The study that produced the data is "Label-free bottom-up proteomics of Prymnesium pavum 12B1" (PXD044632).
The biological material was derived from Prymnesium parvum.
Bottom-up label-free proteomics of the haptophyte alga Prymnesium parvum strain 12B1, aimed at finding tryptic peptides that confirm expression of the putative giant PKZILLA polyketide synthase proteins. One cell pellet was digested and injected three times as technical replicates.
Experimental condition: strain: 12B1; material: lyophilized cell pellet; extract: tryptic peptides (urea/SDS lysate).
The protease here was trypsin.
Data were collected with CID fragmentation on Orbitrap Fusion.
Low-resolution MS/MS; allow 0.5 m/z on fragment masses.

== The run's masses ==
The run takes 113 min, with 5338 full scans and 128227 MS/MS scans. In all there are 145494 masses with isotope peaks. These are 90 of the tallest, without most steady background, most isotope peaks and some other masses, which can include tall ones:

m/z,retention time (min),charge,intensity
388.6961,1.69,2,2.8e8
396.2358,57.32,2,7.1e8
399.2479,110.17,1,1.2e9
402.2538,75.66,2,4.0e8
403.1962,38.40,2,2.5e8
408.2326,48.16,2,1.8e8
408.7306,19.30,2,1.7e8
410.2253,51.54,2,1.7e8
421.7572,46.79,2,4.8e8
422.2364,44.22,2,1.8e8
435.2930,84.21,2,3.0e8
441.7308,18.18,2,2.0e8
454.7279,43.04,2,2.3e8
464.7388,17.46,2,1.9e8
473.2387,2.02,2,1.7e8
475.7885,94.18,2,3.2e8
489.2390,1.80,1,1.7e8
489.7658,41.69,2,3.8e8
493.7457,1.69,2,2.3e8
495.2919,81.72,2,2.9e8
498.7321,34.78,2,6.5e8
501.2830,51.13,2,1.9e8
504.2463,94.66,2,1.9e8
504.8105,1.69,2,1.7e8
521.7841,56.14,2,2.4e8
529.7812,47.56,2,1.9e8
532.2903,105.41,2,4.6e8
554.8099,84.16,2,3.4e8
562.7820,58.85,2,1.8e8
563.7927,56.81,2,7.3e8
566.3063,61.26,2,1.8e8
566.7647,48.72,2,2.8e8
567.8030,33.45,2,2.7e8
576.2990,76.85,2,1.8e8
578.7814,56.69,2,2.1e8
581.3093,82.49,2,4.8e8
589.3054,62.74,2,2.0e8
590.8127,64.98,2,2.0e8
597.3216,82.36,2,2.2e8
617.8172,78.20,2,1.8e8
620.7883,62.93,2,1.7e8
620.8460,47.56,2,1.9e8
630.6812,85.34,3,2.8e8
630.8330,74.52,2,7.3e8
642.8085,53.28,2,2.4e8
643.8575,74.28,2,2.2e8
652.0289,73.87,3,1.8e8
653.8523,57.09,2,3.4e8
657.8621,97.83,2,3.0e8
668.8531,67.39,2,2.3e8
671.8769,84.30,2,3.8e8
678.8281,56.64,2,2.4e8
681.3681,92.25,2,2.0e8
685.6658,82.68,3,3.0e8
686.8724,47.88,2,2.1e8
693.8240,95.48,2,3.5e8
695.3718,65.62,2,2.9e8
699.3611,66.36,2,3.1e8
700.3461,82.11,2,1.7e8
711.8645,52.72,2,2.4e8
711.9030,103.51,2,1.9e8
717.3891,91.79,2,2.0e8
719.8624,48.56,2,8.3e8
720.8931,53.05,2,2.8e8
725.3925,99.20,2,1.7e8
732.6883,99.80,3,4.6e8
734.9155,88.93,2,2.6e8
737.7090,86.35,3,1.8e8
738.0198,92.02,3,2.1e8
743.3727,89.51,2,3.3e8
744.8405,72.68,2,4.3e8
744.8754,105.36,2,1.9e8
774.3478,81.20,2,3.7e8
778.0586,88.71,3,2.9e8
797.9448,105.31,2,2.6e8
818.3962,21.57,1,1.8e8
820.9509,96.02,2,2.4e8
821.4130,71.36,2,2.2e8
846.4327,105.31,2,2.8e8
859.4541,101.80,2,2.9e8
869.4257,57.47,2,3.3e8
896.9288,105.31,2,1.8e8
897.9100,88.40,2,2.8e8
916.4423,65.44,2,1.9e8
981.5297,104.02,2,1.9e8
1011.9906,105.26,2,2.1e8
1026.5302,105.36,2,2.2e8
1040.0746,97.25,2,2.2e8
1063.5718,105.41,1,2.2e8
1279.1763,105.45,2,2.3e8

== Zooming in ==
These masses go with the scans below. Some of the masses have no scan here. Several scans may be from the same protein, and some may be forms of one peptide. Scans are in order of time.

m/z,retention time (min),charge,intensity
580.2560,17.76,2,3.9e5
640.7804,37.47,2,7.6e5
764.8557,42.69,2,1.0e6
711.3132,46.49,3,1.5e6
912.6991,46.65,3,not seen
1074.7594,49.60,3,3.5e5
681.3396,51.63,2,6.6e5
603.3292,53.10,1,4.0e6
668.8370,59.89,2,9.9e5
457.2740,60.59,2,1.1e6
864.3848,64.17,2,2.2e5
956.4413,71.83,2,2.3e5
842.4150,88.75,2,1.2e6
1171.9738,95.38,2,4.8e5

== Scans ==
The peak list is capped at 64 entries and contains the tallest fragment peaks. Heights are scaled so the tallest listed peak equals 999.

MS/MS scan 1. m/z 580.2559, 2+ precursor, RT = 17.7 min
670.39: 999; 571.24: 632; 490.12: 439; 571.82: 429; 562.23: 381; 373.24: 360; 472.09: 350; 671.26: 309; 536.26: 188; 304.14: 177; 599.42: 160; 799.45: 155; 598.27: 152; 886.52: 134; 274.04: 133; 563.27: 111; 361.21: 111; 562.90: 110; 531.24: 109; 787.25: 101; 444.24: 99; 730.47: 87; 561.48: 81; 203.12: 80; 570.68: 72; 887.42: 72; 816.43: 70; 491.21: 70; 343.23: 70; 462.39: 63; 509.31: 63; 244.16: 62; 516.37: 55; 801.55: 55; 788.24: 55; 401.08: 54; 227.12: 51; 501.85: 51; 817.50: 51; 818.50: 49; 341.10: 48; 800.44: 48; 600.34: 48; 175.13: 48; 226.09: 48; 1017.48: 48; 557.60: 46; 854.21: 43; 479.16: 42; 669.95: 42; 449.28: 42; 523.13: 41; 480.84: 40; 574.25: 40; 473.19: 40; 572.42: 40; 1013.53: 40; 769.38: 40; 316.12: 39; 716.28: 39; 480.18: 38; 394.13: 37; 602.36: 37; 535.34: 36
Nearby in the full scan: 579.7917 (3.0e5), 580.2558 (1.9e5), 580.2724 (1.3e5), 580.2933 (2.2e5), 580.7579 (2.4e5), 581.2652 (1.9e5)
Call: SDASEPEAPEK, probability 99%
Protein: Eukaryotic translation initiation factor 5B (AB1Y20_020931, A0AB34JIY8)
Matched peaks:
  175.13 a2
  203.12 b2
  274.04 b3
  343.23 b4-H2O
  361.21 b4
  373.24 y3
  444.24 y4
  490.12 b5
  491.21 b5 13C
  571.24 precursor-H2O(2+)
  670.39 y6
  671.26 y6 13C
  716.28 b7
  769.38 b8-H2O
  787.25 b8
  788.24 b8 13C
  799.45 y7
  800.44 y7 13C
  886.52 y8
  887.42 y8 13C
  1013.53 b10

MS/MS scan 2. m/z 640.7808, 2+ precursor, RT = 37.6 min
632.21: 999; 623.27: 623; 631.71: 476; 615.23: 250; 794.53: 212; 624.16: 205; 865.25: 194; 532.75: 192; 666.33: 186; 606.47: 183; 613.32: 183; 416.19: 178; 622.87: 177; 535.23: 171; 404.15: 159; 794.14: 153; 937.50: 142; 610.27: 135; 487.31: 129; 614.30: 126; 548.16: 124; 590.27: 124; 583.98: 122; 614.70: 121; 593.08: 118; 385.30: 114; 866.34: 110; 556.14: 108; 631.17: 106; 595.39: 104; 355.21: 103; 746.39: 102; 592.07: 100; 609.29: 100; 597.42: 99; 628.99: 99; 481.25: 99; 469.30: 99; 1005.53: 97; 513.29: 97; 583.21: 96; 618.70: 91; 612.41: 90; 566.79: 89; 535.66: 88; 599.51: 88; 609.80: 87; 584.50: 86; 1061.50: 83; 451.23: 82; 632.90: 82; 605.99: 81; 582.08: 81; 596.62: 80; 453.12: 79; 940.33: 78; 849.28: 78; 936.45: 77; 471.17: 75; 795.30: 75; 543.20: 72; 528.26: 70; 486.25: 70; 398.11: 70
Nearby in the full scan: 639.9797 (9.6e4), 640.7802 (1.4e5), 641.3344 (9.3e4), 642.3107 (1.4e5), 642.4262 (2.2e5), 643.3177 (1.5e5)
Call: TDQAAQMMQEK, probability 99%
Protein: Calmodulin (AB1Y20_003861, A0AB34J7S2)
Matched peaks:
  398.11 b4-H2O
  404.15 y3
  416.19 b4
  487.31 b5
  532.75 y9(2+)
  535.23 y4
  590.27 y10(2+)
  615.23 b6
  632.21 precursor-H2O(2+)
  666.33 y5
  746.39 b7
  794.53 y6
  849.28 a8
  865.25 y7
  866.34 y7 13C
  936.45 y8
  1005.53 b9

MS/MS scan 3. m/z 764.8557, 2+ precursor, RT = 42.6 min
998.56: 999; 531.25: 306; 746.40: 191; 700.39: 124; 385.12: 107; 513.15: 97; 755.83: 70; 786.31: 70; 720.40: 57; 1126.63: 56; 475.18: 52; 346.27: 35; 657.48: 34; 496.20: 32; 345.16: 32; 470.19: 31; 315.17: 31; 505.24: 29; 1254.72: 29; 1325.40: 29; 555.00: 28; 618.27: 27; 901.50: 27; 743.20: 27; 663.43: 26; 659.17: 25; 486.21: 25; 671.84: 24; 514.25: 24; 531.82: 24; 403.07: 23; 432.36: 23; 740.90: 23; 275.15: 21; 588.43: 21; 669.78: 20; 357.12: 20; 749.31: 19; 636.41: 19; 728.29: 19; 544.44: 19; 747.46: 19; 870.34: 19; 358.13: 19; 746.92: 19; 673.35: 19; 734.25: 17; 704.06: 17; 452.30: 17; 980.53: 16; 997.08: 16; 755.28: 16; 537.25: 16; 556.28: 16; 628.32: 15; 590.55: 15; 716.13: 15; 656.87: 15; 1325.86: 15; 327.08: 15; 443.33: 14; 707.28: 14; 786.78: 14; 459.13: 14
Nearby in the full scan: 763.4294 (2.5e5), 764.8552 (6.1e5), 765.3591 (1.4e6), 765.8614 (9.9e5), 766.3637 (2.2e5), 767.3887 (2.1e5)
Call: ADSEQPDPTLEAAGK, probability 99%
Protein: Eukaryotic translation initiation factor 5B (AB1Y20_020931, A0AB34JIY8)
Matched peaks:
  275.15 y3
  345.16 y7(2+)
  346.27 y4
  385.12 b4-H2O
  403.07 b4
  475.18 y5
  513.15 b5-H2O
  531.25 b5
  588.43 y6
  671.84 y13(2+)
  743.20 b7
  755.83 precursor-H2O(2+)
  786.31 y8
  901.50 y9
  998.56 y10
  1126.63 y11
  1254.72 b12

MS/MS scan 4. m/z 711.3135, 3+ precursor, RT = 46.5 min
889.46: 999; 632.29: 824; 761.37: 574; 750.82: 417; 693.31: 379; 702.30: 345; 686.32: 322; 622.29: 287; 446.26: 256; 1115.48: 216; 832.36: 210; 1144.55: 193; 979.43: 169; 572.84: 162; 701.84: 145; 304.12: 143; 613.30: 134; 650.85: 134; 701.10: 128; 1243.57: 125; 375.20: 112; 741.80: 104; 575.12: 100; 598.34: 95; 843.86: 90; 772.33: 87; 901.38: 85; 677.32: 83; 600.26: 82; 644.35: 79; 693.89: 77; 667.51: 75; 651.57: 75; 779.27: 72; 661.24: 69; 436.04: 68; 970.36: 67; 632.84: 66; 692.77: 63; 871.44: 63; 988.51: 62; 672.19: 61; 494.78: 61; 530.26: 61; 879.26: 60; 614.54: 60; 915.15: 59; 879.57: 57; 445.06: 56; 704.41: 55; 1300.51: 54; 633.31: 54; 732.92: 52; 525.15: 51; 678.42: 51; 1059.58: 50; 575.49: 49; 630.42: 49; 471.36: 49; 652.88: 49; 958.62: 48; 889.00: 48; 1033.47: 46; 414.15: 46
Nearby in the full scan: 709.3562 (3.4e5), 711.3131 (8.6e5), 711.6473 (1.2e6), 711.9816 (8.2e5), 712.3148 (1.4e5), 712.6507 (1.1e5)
Call: KEGDDVGAEGDAVGAEGEAAER, probability 99%
Protein: Eukaryotic translation initiation factor 5B (AB1Y20_020931, A0AB34JIY8)
Matched peaks:
  304.12 y2
  375.20 y3
  446.26 y4
  494.78 y10(2+)
  530.26 y11(2+)
  572.84 b12(2+)
  613.30 b13-H2O(2+)
  622.29 b13(2+)
  632.29 y6
  644.35 b6
  650.85 b14(2+)
  677.32 b15-H2O(2+)
  686.32 b15(2+)
  741.80 b16-H2O(2+)
  750.82 b16(2+)
  761.37 y7
  772.33 b8
  779.27 b17(2+)
  832.36 y8
  843.86 b18(2+)
  871.44 y9-H2O
  879.57 b19(2+)
  889.46 y9
  901.38 b9
  979.43 b21(2+)
  988.51 y10
  1059.58 y11
  1144.55 b12
  1243.57 b13
  1300.51 b14

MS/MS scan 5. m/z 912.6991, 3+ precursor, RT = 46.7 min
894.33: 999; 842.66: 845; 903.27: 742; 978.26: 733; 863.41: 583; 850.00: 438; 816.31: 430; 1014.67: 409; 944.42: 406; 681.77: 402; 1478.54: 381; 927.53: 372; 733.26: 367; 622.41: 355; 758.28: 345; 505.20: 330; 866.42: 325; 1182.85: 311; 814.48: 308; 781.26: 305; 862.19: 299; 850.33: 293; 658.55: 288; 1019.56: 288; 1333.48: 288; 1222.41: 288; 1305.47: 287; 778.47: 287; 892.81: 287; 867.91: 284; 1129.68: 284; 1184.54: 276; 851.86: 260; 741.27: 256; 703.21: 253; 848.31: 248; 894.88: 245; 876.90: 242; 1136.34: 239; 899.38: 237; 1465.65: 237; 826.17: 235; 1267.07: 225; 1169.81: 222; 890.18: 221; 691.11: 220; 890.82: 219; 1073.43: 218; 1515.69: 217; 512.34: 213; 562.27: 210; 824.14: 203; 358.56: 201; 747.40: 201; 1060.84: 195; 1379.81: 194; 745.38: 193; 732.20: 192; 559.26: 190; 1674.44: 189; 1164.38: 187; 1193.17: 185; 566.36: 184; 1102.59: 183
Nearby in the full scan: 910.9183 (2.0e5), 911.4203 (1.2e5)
Call: AQATAASNVEADEGEAGGEDGDEGDGEGK, probability 90%
Protein: Eukaryotic translation initiation factor 5B (AB1Y20_020931, A0AB34JIY8)
Matched peaks:
  505.20 y5
  562.27 y6
  658.55 b14(2+)
  691.11 y7
  758.28 b16(2+)
  814.48 b9
  862.19 y18(2+)
  863.41 y9
  978.26 y10
  1014.67 b11 or b22-H2O(2+)
  1129.68 b12
  1164.38 y12
  1182.85 y25(2+)
  1267.07 b27(2+)
  1333.48 y28(2+)
  1478.54 y16
  1515.69 b16

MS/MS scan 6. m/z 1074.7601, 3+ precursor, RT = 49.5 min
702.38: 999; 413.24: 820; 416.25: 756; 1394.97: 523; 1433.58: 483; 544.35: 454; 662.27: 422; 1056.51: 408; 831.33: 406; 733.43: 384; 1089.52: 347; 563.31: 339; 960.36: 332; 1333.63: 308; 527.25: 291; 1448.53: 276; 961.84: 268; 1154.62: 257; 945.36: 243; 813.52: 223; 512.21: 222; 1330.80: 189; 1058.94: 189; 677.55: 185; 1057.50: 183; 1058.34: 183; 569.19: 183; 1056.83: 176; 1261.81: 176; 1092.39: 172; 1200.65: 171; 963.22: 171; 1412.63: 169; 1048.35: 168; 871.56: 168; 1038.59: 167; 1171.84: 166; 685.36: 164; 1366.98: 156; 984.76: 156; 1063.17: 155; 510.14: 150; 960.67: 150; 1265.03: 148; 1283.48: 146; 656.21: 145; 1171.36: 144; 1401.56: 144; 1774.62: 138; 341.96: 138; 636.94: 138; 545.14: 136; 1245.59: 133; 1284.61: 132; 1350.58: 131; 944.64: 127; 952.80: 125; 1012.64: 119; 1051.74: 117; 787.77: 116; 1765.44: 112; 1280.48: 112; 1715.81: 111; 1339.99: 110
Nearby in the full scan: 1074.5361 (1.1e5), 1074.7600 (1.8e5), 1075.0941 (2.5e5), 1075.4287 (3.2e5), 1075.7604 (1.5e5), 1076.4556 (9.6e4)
Call: QVEAVEKEEEEEDDDDDEEEEGTQGPSR, probability 90%
Protein: Eukaryotic translation initiation factor 5B (AB1Y20_020931, A0AB34JIY8)
Matched peaks:
  416.25 y4
  527.25 b5 or y5-NH3
  544.35 y5
  656.21 b6
  685.36 y7-NH3
  702.38 y7
  831.33 y8
  945.36 b16(2+)
  960.36 y9
  961.84 y17(2+)
  1089.52 y10
  1154.62 b10-NH3
  1280.48 b22-H2O(2+)
  1333.63 y12
  1394.97 b24-H2O(2+)
  1412.63 b12-NH3
  1433.58 y25(2+)
  1448.53 y13
  1774.62 b15

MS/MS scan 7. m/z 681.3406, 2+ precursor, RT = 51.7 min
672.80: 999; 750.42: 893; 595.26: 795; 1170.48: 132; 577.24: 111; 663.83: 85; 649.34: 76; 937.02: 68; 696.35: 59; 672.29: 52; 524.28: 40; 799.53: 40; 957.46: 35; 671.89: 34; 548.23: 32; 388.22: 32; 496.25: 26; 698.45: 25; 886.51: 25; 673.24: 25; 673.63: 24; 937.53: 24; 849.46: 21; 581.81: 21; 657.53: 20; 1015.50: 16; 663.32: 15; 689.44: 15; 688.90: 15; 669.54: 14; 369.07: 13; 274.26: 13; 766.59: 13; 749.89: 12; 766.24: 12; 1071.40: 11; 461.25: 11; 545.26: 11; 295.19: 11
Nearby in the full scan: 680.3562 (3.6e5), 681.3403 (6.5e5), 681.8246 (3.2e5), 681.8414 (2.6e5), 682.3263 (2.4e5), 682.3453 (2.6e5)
Call: AEGFASPAAVQSAR, probability 90%
Protein: Eukaryotic translation initiation factor 5B (AB1Y20_020931, A0AB34JIY8)
Matched peaks:
  388.22 b4-NH3
  461.25 y4
  672.80 precursor-H2O(2+)
  799.53 y8
  886.51 y9
  957.46 y10
  1170.48 b13-NH3

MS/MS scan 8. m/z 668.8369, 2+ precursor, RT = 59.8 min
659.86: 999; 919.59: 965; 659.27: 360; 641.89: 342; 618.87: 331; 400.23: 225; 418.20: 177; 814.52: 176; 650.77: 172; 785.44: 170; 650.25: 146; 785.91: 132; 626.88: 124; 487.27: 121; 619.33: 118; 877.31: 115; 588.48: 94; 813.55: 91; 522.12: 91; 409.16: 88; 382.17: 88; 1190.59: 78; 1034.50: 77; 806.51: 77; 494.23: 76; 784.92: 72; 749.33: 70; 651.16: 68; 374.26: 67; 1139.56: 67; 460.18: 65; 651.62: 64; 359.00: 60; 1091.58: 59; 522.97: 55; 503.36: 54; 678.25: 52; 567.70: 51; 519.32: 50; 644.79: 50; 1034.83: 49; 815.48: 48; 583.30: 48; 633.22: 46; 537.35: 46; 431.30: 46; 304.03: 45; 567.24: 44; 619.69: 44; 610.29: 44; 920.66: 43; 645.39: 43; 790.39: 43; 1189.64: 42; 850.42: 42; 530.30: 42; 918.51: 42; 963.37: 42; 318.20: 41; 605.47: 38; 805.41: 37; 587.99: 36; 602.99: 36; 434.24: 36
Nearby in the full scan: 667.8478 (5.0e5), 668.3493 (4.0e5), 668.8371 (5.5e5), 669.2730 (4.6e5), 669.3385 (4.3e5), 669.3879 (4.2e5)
Call: GGTSDPYATLQVK, probability 99%
Protein: Calmodulin (AB1Y20_003861, A0AB34J7S2)
Matched peaks:
  374.26 y3
  400.23 b5-H2O
  418.20 b5
  487.27 y4
  588.48 y5
  650.25 a7
  659.27 y6
  659.86 precursor-H2O(2+)
  678.25 b7
  749.33 b8
  805.41 y7-NH3
  850.42 b9
  919.59 y8
  920.66 y8 13C
  963.37 b10
  1034.50 y9
  1091.58 b11
  1190.59 b12

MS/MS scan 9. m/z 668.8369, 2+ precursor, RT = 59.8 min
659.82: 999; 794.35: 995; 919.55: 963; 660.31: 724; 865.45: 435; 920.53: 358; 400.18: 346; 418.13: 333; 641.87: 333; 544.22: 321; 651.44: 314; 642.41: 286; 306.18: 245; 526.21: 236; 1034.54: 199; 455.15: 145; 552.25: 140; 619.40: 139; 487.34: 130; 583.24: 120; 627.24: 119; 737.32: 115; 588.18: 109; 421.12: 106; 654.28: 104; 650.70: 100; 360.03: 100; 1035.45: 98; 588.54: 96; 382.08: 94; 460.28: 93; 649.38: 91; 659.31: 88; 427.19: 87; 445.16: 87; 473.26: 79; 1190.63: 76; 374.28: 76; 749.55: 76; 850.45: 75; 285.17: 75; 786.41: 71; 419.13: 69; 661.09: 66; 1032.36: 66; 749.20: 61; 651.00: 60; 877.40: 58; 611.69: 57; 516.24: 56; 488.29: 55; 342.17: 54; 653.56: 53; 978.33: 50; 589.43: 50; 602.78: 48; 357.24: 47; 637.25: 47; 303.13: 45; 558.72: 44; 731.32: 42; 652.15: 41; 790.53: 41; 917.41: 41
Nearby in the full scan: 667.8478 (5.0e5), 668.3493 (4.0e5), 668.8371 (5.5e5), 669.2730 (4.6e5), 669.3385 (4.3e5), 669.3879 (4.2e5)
The same precursor as scan 8 and at about the same time. Shared peaks include scan 8's b9, b12, y3, y4, y5, y6, y8 and y9.
Call: GGTSDPYATLQVK, probability 99%
Protein: Calmodulin (AB1Y20_003861, A0AB34J7S2)
Matched peaks:
  285.17 b4-H2O
  303.13 b4
  357.24 y3-NH3
  374.28 y3
  400.18 b5-H2O
  418.13 b5
  419.13 b5 13C
  460.28 y8(2+)
  487.34 y4
  488.29 y4 13C
  552.25 y10-H2O(2+)
  588.54 y5
  589.43 y5 13C
  642.41 y6-NH3
  659.31 y6
  659.82 precursor-H2O(2+)
  731.32 b8-H2O
  749.20 b8
  850.45 b9
  919.55 y8
  920.53 y8 13C
  1034.54 y9
  1035.45 y9 13C
  1190.63 b12

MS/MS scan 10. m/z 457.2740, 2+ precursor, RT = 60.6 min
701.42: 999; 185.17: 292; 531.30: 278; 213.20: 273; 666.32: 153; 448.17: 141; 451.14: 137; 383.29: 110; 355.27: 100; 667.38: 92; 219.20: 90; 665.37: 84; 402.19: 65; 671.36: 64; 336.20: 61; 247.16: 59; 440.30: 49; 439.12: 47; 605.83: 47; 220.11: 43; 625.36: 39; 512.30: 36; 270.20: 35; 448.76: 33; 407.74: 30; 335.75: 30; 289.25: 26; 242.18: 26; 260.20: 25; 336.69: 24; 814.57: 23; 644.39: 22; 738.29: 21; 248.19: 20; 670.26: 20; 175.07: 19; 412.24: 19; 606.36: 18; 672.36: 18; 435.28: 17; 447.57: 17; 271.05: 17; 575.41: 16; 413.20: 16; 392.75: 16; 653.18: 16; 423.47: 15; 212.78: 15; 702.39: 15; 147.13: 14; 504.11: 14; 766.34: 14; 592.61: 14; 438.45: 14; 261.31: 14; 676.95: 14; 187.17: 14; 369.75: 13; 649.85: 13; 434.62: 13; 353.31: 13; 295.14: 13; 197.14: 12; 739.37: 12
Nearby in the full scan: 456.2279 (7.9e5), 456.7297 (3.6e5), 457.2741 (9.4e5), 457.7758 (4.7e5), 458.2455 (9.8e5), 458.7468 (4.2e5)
Call: VIGIEINR, probability 99%
Protein: Eukaryotic translation initiation factor 5B (AB1Y20_020931, A0AB34JIY8)
Matched peaks:
  185.17 a2
  213.20 b2
  242.18 a3
  270.20 b3
  289.25 y2
  355.27 a4
  383.29 b4
  402.19 y3
  407.74 y7(2+)
  448.17 precursor-H2O(2+)
  512.30 b5
  531.30 y4
  625.36 b6
  644.39 y5
  701.42 y6
  702.39 y6 13C
  814.57 y7

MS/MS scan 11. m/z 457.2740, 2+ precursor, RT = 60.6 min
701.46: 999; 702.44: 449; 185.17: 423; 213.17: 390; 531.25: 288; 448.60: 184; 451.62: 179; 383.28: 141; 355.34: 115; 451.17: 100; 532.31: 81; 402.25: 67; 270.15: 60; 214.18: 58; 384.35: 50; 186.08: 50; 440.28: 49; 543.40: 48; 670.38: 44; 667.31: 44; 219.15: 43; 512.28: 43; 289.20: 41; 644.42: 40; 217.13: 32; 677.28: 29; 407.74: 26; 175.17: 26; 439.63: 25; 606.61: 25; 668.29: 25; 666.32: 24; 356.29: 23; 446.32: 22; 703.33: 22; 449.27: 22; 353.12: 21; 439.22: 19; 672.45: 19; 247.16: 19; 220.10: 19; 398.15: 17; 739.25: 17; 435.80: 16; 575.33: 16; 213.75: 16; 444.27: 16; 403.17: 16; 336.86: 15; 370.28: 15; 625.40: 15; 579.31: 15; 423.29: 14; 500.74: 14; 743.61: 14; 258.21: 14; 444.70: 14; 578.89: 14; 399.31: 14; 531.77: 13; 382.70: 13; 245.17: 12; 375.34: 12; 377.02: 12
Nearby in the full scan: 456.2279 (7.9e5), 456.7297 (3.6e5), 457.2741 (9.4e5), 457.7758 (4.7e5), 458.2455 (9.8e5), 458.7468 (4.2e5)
The same precursor as scan 10 and at about the same time. Recurring here: scan 10's b4, b5, y2, y3, y4, y5, y6 and y7(2+).
Call: VIGIEINR, probability 99%
Protein: Eukaryotic translation initiation factor 5B (AB1Y20_020931, A0AB34JIY8)
Matched peaks:
  175.17 y1
  185.17 a2
  213.17 b2
  270.15 b3
  289.20 y2
  355.34 a4
  383.28 b4
  384.35 b4 13C
  402.25 y3
  403.17 y3 13C
  407.74 y7(2+)
  448.60 precursor-H2O(2+)
  512.28 b5
  531.25 y4
  644.42 y5
  701.46 y6
  702.44 y6 13C

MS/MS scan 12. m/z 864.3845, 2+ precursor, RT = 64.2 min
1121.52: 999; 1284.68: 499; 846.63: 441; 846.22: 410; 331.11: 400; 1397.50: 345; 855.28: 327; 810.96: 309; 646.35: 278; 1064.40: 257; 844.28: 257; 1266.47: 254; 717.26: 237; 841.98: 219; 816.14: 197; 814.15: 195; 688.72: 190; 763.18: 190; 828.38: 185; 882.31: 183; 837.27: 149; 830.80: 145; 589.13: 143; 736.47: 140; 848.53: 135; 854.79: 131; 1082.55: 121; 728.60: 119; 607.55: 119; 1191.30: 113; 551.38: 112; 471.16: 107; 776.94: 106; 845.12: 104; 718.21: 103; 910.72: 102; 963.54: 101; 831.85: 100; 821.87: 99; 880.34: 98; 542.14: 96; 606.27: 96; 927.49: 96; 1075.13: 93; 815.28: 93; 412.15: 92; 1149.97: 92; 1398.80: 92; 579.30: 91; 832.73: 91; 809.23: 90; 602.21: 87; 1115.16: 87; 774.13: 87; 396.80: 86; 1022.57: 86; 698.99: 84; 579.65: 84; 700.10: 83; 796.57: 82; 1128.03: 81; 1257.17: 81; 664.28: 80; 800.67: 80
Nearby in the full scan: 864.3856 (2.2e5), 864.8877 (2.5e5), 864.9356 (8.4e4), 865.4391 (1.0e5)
Call: C(cam)AVLYGTDMANAQDAK, probability 99%
Protein: Calmodulin (AB1Y20_003861, A0AB34J7S2)
Matched peaks:
  331.11 b3
  579.30 a5
  646.35 y6 or b6-H2O
  664.28 b6
  717.26 y7
  718.21 y7 13C
  848.53 y8
  855.28 precursor-H2O(2+)
  880.34 b8
  963.54 y9
  1064.40 y10
  1082.55 b10
  1121.52 y11
  1284.68 y12
  1397.50 y13

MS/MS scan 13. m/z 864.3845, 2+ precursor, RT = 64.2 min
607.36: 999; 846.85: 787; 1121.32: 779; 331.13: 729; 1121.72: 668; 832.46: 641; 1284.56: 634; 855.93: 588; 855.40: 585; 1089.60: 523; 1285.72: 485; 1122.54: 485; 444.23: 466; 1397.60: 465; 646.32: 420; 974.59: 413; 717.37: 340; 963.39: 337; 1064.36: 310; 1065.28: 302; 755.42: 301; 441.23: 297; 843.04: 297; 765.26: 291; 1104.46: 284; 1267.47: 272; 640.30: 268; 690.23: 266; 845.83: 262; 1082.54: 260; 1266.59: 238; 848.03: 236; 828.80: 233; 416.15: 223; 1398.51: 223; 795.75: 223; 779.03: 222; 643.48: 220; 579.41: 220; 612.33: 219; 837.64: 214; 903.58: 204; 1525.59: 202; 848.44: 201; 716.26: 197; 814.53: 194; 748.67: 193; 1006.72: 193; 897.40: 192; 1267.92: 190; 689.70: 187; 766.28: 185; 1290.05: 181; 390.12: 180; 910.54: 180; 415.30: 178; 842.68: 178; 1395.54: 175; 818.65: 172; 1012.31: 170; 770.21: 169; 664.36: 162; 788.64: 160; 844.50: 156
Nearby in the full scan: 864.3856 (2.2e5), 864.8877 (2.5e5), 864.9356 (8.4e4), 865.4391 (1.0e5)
Same precursor as scan 12 and at about the same time. Recurring here: scan 12's b10, y7, y8, y9, y10, y11, y12 and y13.
Call: C(cam)AVLYGTDMANAQDAK, probability 99%
Protein: Calmodulin (AB1Y20_003861, A0AB34J7S2)
Matched peaks:
  331.13 b3
  444.23 b4
  607.36 b5
  646.32 y6
  664.36 b6
  717.37 y7
  765.26 b7
  766.28 b7 13C
  848.44 y8
  855.40 precursor-H2O(2+)
  963.39 y9
  1064.36 y10
  1082.54 b10
  1104.46 y11-NH3
  1121.32 y11
  1267.47 b12 or y12-NH3
  1284.56 y12
  1285.72 y12 13C
  1395.54 b13
  1397.60 y13
  1398.51 y13 13C

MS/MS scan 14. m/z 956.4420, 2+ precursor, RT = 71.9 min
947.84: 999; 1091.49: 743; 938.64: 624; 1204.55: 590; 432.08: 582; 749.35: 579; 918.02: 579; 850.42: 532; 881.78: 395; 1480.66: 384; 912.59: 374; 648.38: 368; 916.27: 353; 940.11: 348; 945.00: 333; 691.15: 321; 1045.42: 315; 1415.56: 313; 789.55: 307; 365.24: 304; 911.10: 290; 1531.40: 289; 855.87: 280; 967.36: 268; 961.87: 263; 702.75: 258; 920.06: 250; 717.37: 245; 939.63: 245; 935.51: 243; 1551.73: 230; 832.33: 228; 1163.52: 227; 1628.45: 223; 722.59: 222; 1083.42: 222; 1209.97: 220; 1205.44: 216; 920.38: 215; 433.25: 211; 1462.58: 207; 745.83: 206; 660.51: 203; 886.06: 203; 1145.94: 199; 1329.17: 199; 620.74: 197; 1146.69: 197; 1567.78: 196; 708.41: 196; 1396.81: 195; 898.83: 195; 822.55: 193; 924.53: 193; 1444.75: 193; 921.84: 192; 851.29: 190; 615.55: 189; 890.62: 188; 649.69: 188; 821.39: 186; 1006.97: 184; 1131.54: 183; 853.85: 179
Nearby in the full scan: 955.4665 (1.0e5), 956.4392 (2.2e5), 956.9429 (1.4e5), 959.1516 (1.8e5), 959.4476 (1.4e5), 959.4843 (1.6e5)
Call: NSYGNTALQLTTSEPC(cam)R, probability 99%
Protein: Uncharacterized protein (AB1Y20_021233, A0AB34JLP8)
Matched peaks:
  365.24 b3
  432.08 y3
  433.25 y3 13C
  648.38 y5
  708.41 b7
  745.83 y13(2+)
  749.35 y6
  821.39 b8
  832.33 y7-H2O
  850.42 y7
  851.29 y7 13C
  855.87 y15(2+)
  947.84 precursor-H2O(2+)
  1091.49 y9
  1163.52 b11
  1204.55 y10
  1205.44 y10 13C
  1480.66 b14

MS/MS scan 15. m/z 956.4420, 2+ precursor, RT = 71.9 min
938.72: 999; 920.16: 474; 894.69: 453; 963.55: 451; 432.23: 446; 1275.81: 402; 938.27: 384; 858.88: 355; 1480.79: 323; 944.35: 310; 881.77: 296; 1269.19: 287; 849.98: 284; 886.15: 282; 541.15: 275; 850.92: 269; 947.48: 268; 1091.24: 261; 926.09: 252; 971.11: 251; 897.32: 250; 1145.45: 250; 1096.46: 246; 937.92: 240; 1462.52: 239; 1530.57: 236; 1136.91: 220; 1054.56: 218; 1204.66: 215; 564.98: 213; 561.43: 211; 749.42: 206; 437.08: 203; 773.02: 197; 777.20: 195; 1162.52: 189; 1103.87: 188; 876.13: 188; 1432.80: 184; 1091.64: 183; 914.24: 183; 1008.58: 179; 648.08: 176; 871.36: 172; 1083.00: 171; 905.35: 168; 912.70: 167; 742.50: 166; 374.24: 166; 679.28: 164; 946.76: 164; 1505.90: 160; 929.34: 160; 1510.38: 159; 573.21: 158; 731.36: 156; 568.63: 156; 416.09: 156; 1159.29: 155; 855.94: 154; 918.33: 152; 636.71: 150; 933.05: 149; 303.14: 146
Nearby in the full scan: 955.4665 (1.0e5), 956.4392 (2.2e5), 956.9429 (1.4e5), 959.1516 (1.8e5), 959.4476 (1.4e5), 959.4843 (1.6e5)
The same precursor as scan 14 and at about the same time. Recurring here: scan 14's b14, y3, y5, y6, y9, y10 and y15(2+).
Call: NSYGNTALQLTTSEPC(cam)R, probability 99%
Protein: Uncharacterized protein (AB1Y20_021233, A0AB34JLP8)
Matched peaks:
  432.23 y3
  561.43 y4
  648.08 y5
  731.36 y6-H2O
  749.42 y6
  855.94 y15(2+)
  947.48 precursor-H2O(2+)
  963.55 y8
  1091.64 y9
  1204.66 y10
  1275.81 y11
  1480.79 b14

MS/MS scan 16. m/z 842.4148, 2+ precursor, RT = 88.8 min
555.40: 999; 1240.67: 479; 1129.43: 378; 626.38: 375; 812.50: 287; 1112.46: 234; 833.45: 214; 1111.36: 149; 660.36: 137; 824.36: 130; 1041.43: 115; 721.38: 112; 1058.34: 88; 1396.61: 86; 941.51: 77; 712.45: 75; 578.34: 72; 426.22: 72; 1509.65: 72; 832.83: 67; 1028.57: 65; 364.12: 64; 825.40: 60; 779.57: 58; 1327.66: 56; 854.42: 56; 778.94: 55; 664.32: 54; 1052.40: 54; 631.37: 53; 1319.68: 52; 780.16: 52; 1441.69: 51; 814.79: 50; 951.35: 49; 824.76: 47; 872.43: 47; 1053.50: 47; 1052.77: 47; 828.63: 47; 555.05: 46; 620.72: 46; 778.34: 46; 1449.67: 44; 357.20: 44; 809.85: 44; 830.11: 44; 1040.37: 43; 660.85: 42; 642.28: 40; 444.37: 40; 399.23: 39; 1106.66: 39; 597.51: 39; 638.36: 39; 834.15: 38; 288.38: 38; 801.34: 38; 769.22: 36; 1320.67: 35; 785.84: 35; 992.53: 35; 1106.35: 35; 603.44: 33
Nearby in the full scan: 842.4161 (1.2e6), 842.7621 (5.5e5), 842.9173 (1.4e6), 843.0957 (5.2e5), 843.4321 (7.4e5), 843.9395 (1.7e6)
Call: LENSPDSEWAPGILR, probability 99%
Protein: Calmodulin (AB1Y20_003861, A0AB34J7S2)
Matched peaks:
  357.20 b3
  426.22 b4-H2O
  555.40 y5
  626.38 y6
  638.36 b6-H2O
  664.32 y12(2+)
  721.38 y13(2+)
  785.84 y14(2+)
  812.50 y7
  833.45 precursor-H2O(2+)
  854.42 b8-H2O
  872.43 b8
  941.51 y8
  1028.57 y9
  1040.37 b9-H2O
  1041.43 b9-NH3
  1058.34 b9
  1111.36 b10-H2O
  1112.46 b10-NH3
  1129.43 b10
  1240.67 y11
  1327.66 y12
  1396.61 b13
  1441.69 y13
  1509.65 b14

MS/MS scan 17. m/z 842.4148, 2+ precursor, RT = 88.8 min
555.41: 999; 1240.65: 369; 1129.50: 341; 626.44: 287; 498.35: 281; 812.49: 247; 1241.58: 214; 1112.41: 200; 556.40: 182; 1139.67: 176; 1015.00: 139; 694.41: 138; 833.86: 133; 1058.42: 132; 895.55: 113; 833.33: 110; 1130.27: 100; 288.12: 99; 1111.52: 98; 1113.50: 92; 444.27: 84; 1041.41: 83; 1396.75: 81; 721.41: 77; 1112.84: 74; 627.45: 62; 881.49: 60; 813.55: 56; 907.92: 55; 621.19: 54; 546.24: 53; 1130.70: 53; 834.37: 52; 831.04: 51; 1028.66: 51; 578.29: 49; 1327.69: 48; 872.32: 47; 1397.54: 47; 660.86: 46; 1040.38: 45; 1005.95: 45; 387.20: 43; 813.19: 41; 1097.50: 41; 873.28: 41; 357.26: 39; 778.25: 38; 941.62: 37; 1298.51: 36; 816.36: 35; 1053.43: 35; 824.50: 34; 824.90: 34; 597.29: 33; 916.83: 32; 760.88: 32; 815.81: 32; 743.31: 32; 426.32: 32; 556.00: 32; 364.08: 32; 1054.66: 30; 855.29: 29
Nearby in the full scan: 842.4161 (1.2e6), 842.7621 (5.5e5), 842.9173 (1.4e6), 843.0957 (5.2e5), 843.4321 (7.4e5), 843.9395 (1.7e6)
The same precursor as scan 16 and at about the same time. Shared peaks include scan 16's y5, y6, y7, y8, y9, y11, y12 and y13(2+).
Call: LENSPDSEWAPGILR, probability 99%
Protein: Calmodulin (AB1Y20_003861, A0AB34J7S2)
Matched peaks:
  288.12 y2
  357.26 b3
  426.32 b4-H2O
  444.27 b4
  555.41 y5
  626.44 y6
  627.45 y6 13C
  721.41 y13(2+)
  743.31 b7
  812.49 y7
  833.33 precursor-H2O(2+)
  855.29 b8-NH3
  872.32 b8
  941.62 y8
  1028.66 y9
  1040.38 b9-H2O
  1041.41 b9-NH3
  1058.42 b9
  1111.52 b10-H2O
  1112.41 b10-NH3
  1129.50 b10
  1240.65 y11
  1241.58 y11 13C
  1327.69 y12
  1396.75 b13

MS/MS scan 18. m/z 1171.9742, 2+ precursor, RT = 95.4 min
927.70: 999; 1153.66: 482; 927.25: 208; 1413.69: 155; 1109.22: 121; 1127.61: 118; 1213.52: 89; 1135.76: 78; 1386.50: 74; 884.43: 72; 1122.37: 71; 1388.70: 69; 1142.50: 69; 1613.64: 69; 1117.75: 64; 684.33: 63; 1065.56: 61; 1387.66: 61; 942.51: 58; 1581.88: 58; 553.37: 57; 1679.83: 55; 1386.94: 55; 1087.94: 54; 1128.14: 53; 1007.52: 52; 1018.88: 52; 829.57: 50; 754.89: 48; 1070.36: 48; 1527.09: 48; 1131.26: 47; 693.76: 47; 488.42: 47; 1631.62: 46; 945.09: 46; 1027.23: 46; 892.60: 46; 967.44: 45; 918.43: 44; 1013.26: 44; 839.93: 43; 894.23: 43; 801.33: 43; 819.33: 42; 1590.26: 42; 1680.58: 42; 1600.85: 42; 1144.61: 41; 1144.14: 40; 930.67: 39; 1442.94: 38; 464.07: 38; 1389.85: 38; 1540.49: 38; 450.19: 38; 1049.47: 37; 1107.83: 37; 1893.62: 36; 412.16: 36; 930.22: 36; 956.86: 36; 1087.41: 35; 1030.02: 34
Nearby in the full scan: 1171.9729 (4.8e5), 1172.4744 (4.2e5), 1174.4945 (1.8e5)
Call: GGEGDGGEAAEAEAEADDFDFGVK, probability 90%
Protein: Eukaryotic translation initiation factor 5B (AB1Y20_020931, A0AB34JIY8)
Matched peaks:
  450.19 y4
  801.33 b10
  927.25 y18-H2O(2+) or y18-NH3(2+)
  930.22 b11
  942.51 y8
  1142.50 y10
  1213.52 y11
  1413.69 y13
  1631.62 b18
  1893.62 b20

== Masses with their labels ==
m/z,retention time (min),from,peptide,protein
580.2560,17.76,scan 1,SDASEPEAPEK,Eukaryotic translation initiation factor 5B (A0AB34JIY8)
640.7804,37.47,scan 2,TDQAAQMMQEK,Calmodulin (A0AB34J7S2)
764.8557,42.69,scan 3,ADSEQPDPTLEAAGK,Eukaryotic translation initiation factor 5B (A0AB34JIY8)
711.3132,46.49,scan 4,KEGDDVGAEGDAVGAEGEAAER,Eukaryotic translation initiation factor 5B (A0AB34JIY8)
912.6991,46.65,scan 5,AQATAASNVEADEGEAGGEDGDEGDGEGK,Eukaryotic translation initiation factor 5B (A0AB34JIY8)
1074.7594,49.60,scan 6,QVEAVEKEEEEEDDDDDEEEEGTQGPSR,Eukaryotic translation initiation factor 5B (A0AB34JIY8)
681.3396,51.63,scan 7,AEGFASPAAVQSAR,Eukaryotic translation initiation factor 5B (A0AB34JIY8)
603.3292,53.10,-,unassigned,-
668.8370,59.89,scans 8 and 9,GGTSDPYATLQVK,Calmodulin (A0AB34J7S2)
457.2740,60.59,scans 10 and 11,VIGIEINR,Eukaryotic translation initiation factor 5B (A0AB34JIY8)
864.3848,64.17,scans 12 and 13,C(cam)AVLYGTDMANAQDAK,Calmodulin (A0AB34J7S2)
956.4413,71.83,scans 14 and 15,NSYGNTALQLTTSEPC(cam)R,Uncharacterized protein (A0AB34JLP8)
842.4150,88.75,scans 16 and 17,LENSPDSEWAPGILR,Calmodulin (A0AB34J7S2)
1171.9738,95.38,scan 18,GGEGDGGEAAEAEAEADDFDFGVK,Eukaryotic translation initiation factor 5B (A0AB34JIY8)

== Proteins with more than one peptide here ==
- Scans 1, 3, 4, 5, 6, 7, 10, 11 and 18: 8 peptides of Eukaryotic translation initiation factor 5B (AB1Y20_020931, A0AB34JIY8). These scans cover residues 47-70, 166-180, 428-455, 553-566, 947-975, 1166-1176, 1191-1212 and 1891-1898 of its 1970 residues.
- Scans 2, 8, 9, 12, 13, 16 and 17: 4 peptides of Calmodulin (AB1Y20_003861, A0AB34J7S2). These scans cover residues 548-560, 1087-1102, 1136-1150 and 1686-1696 of its 2572 residues.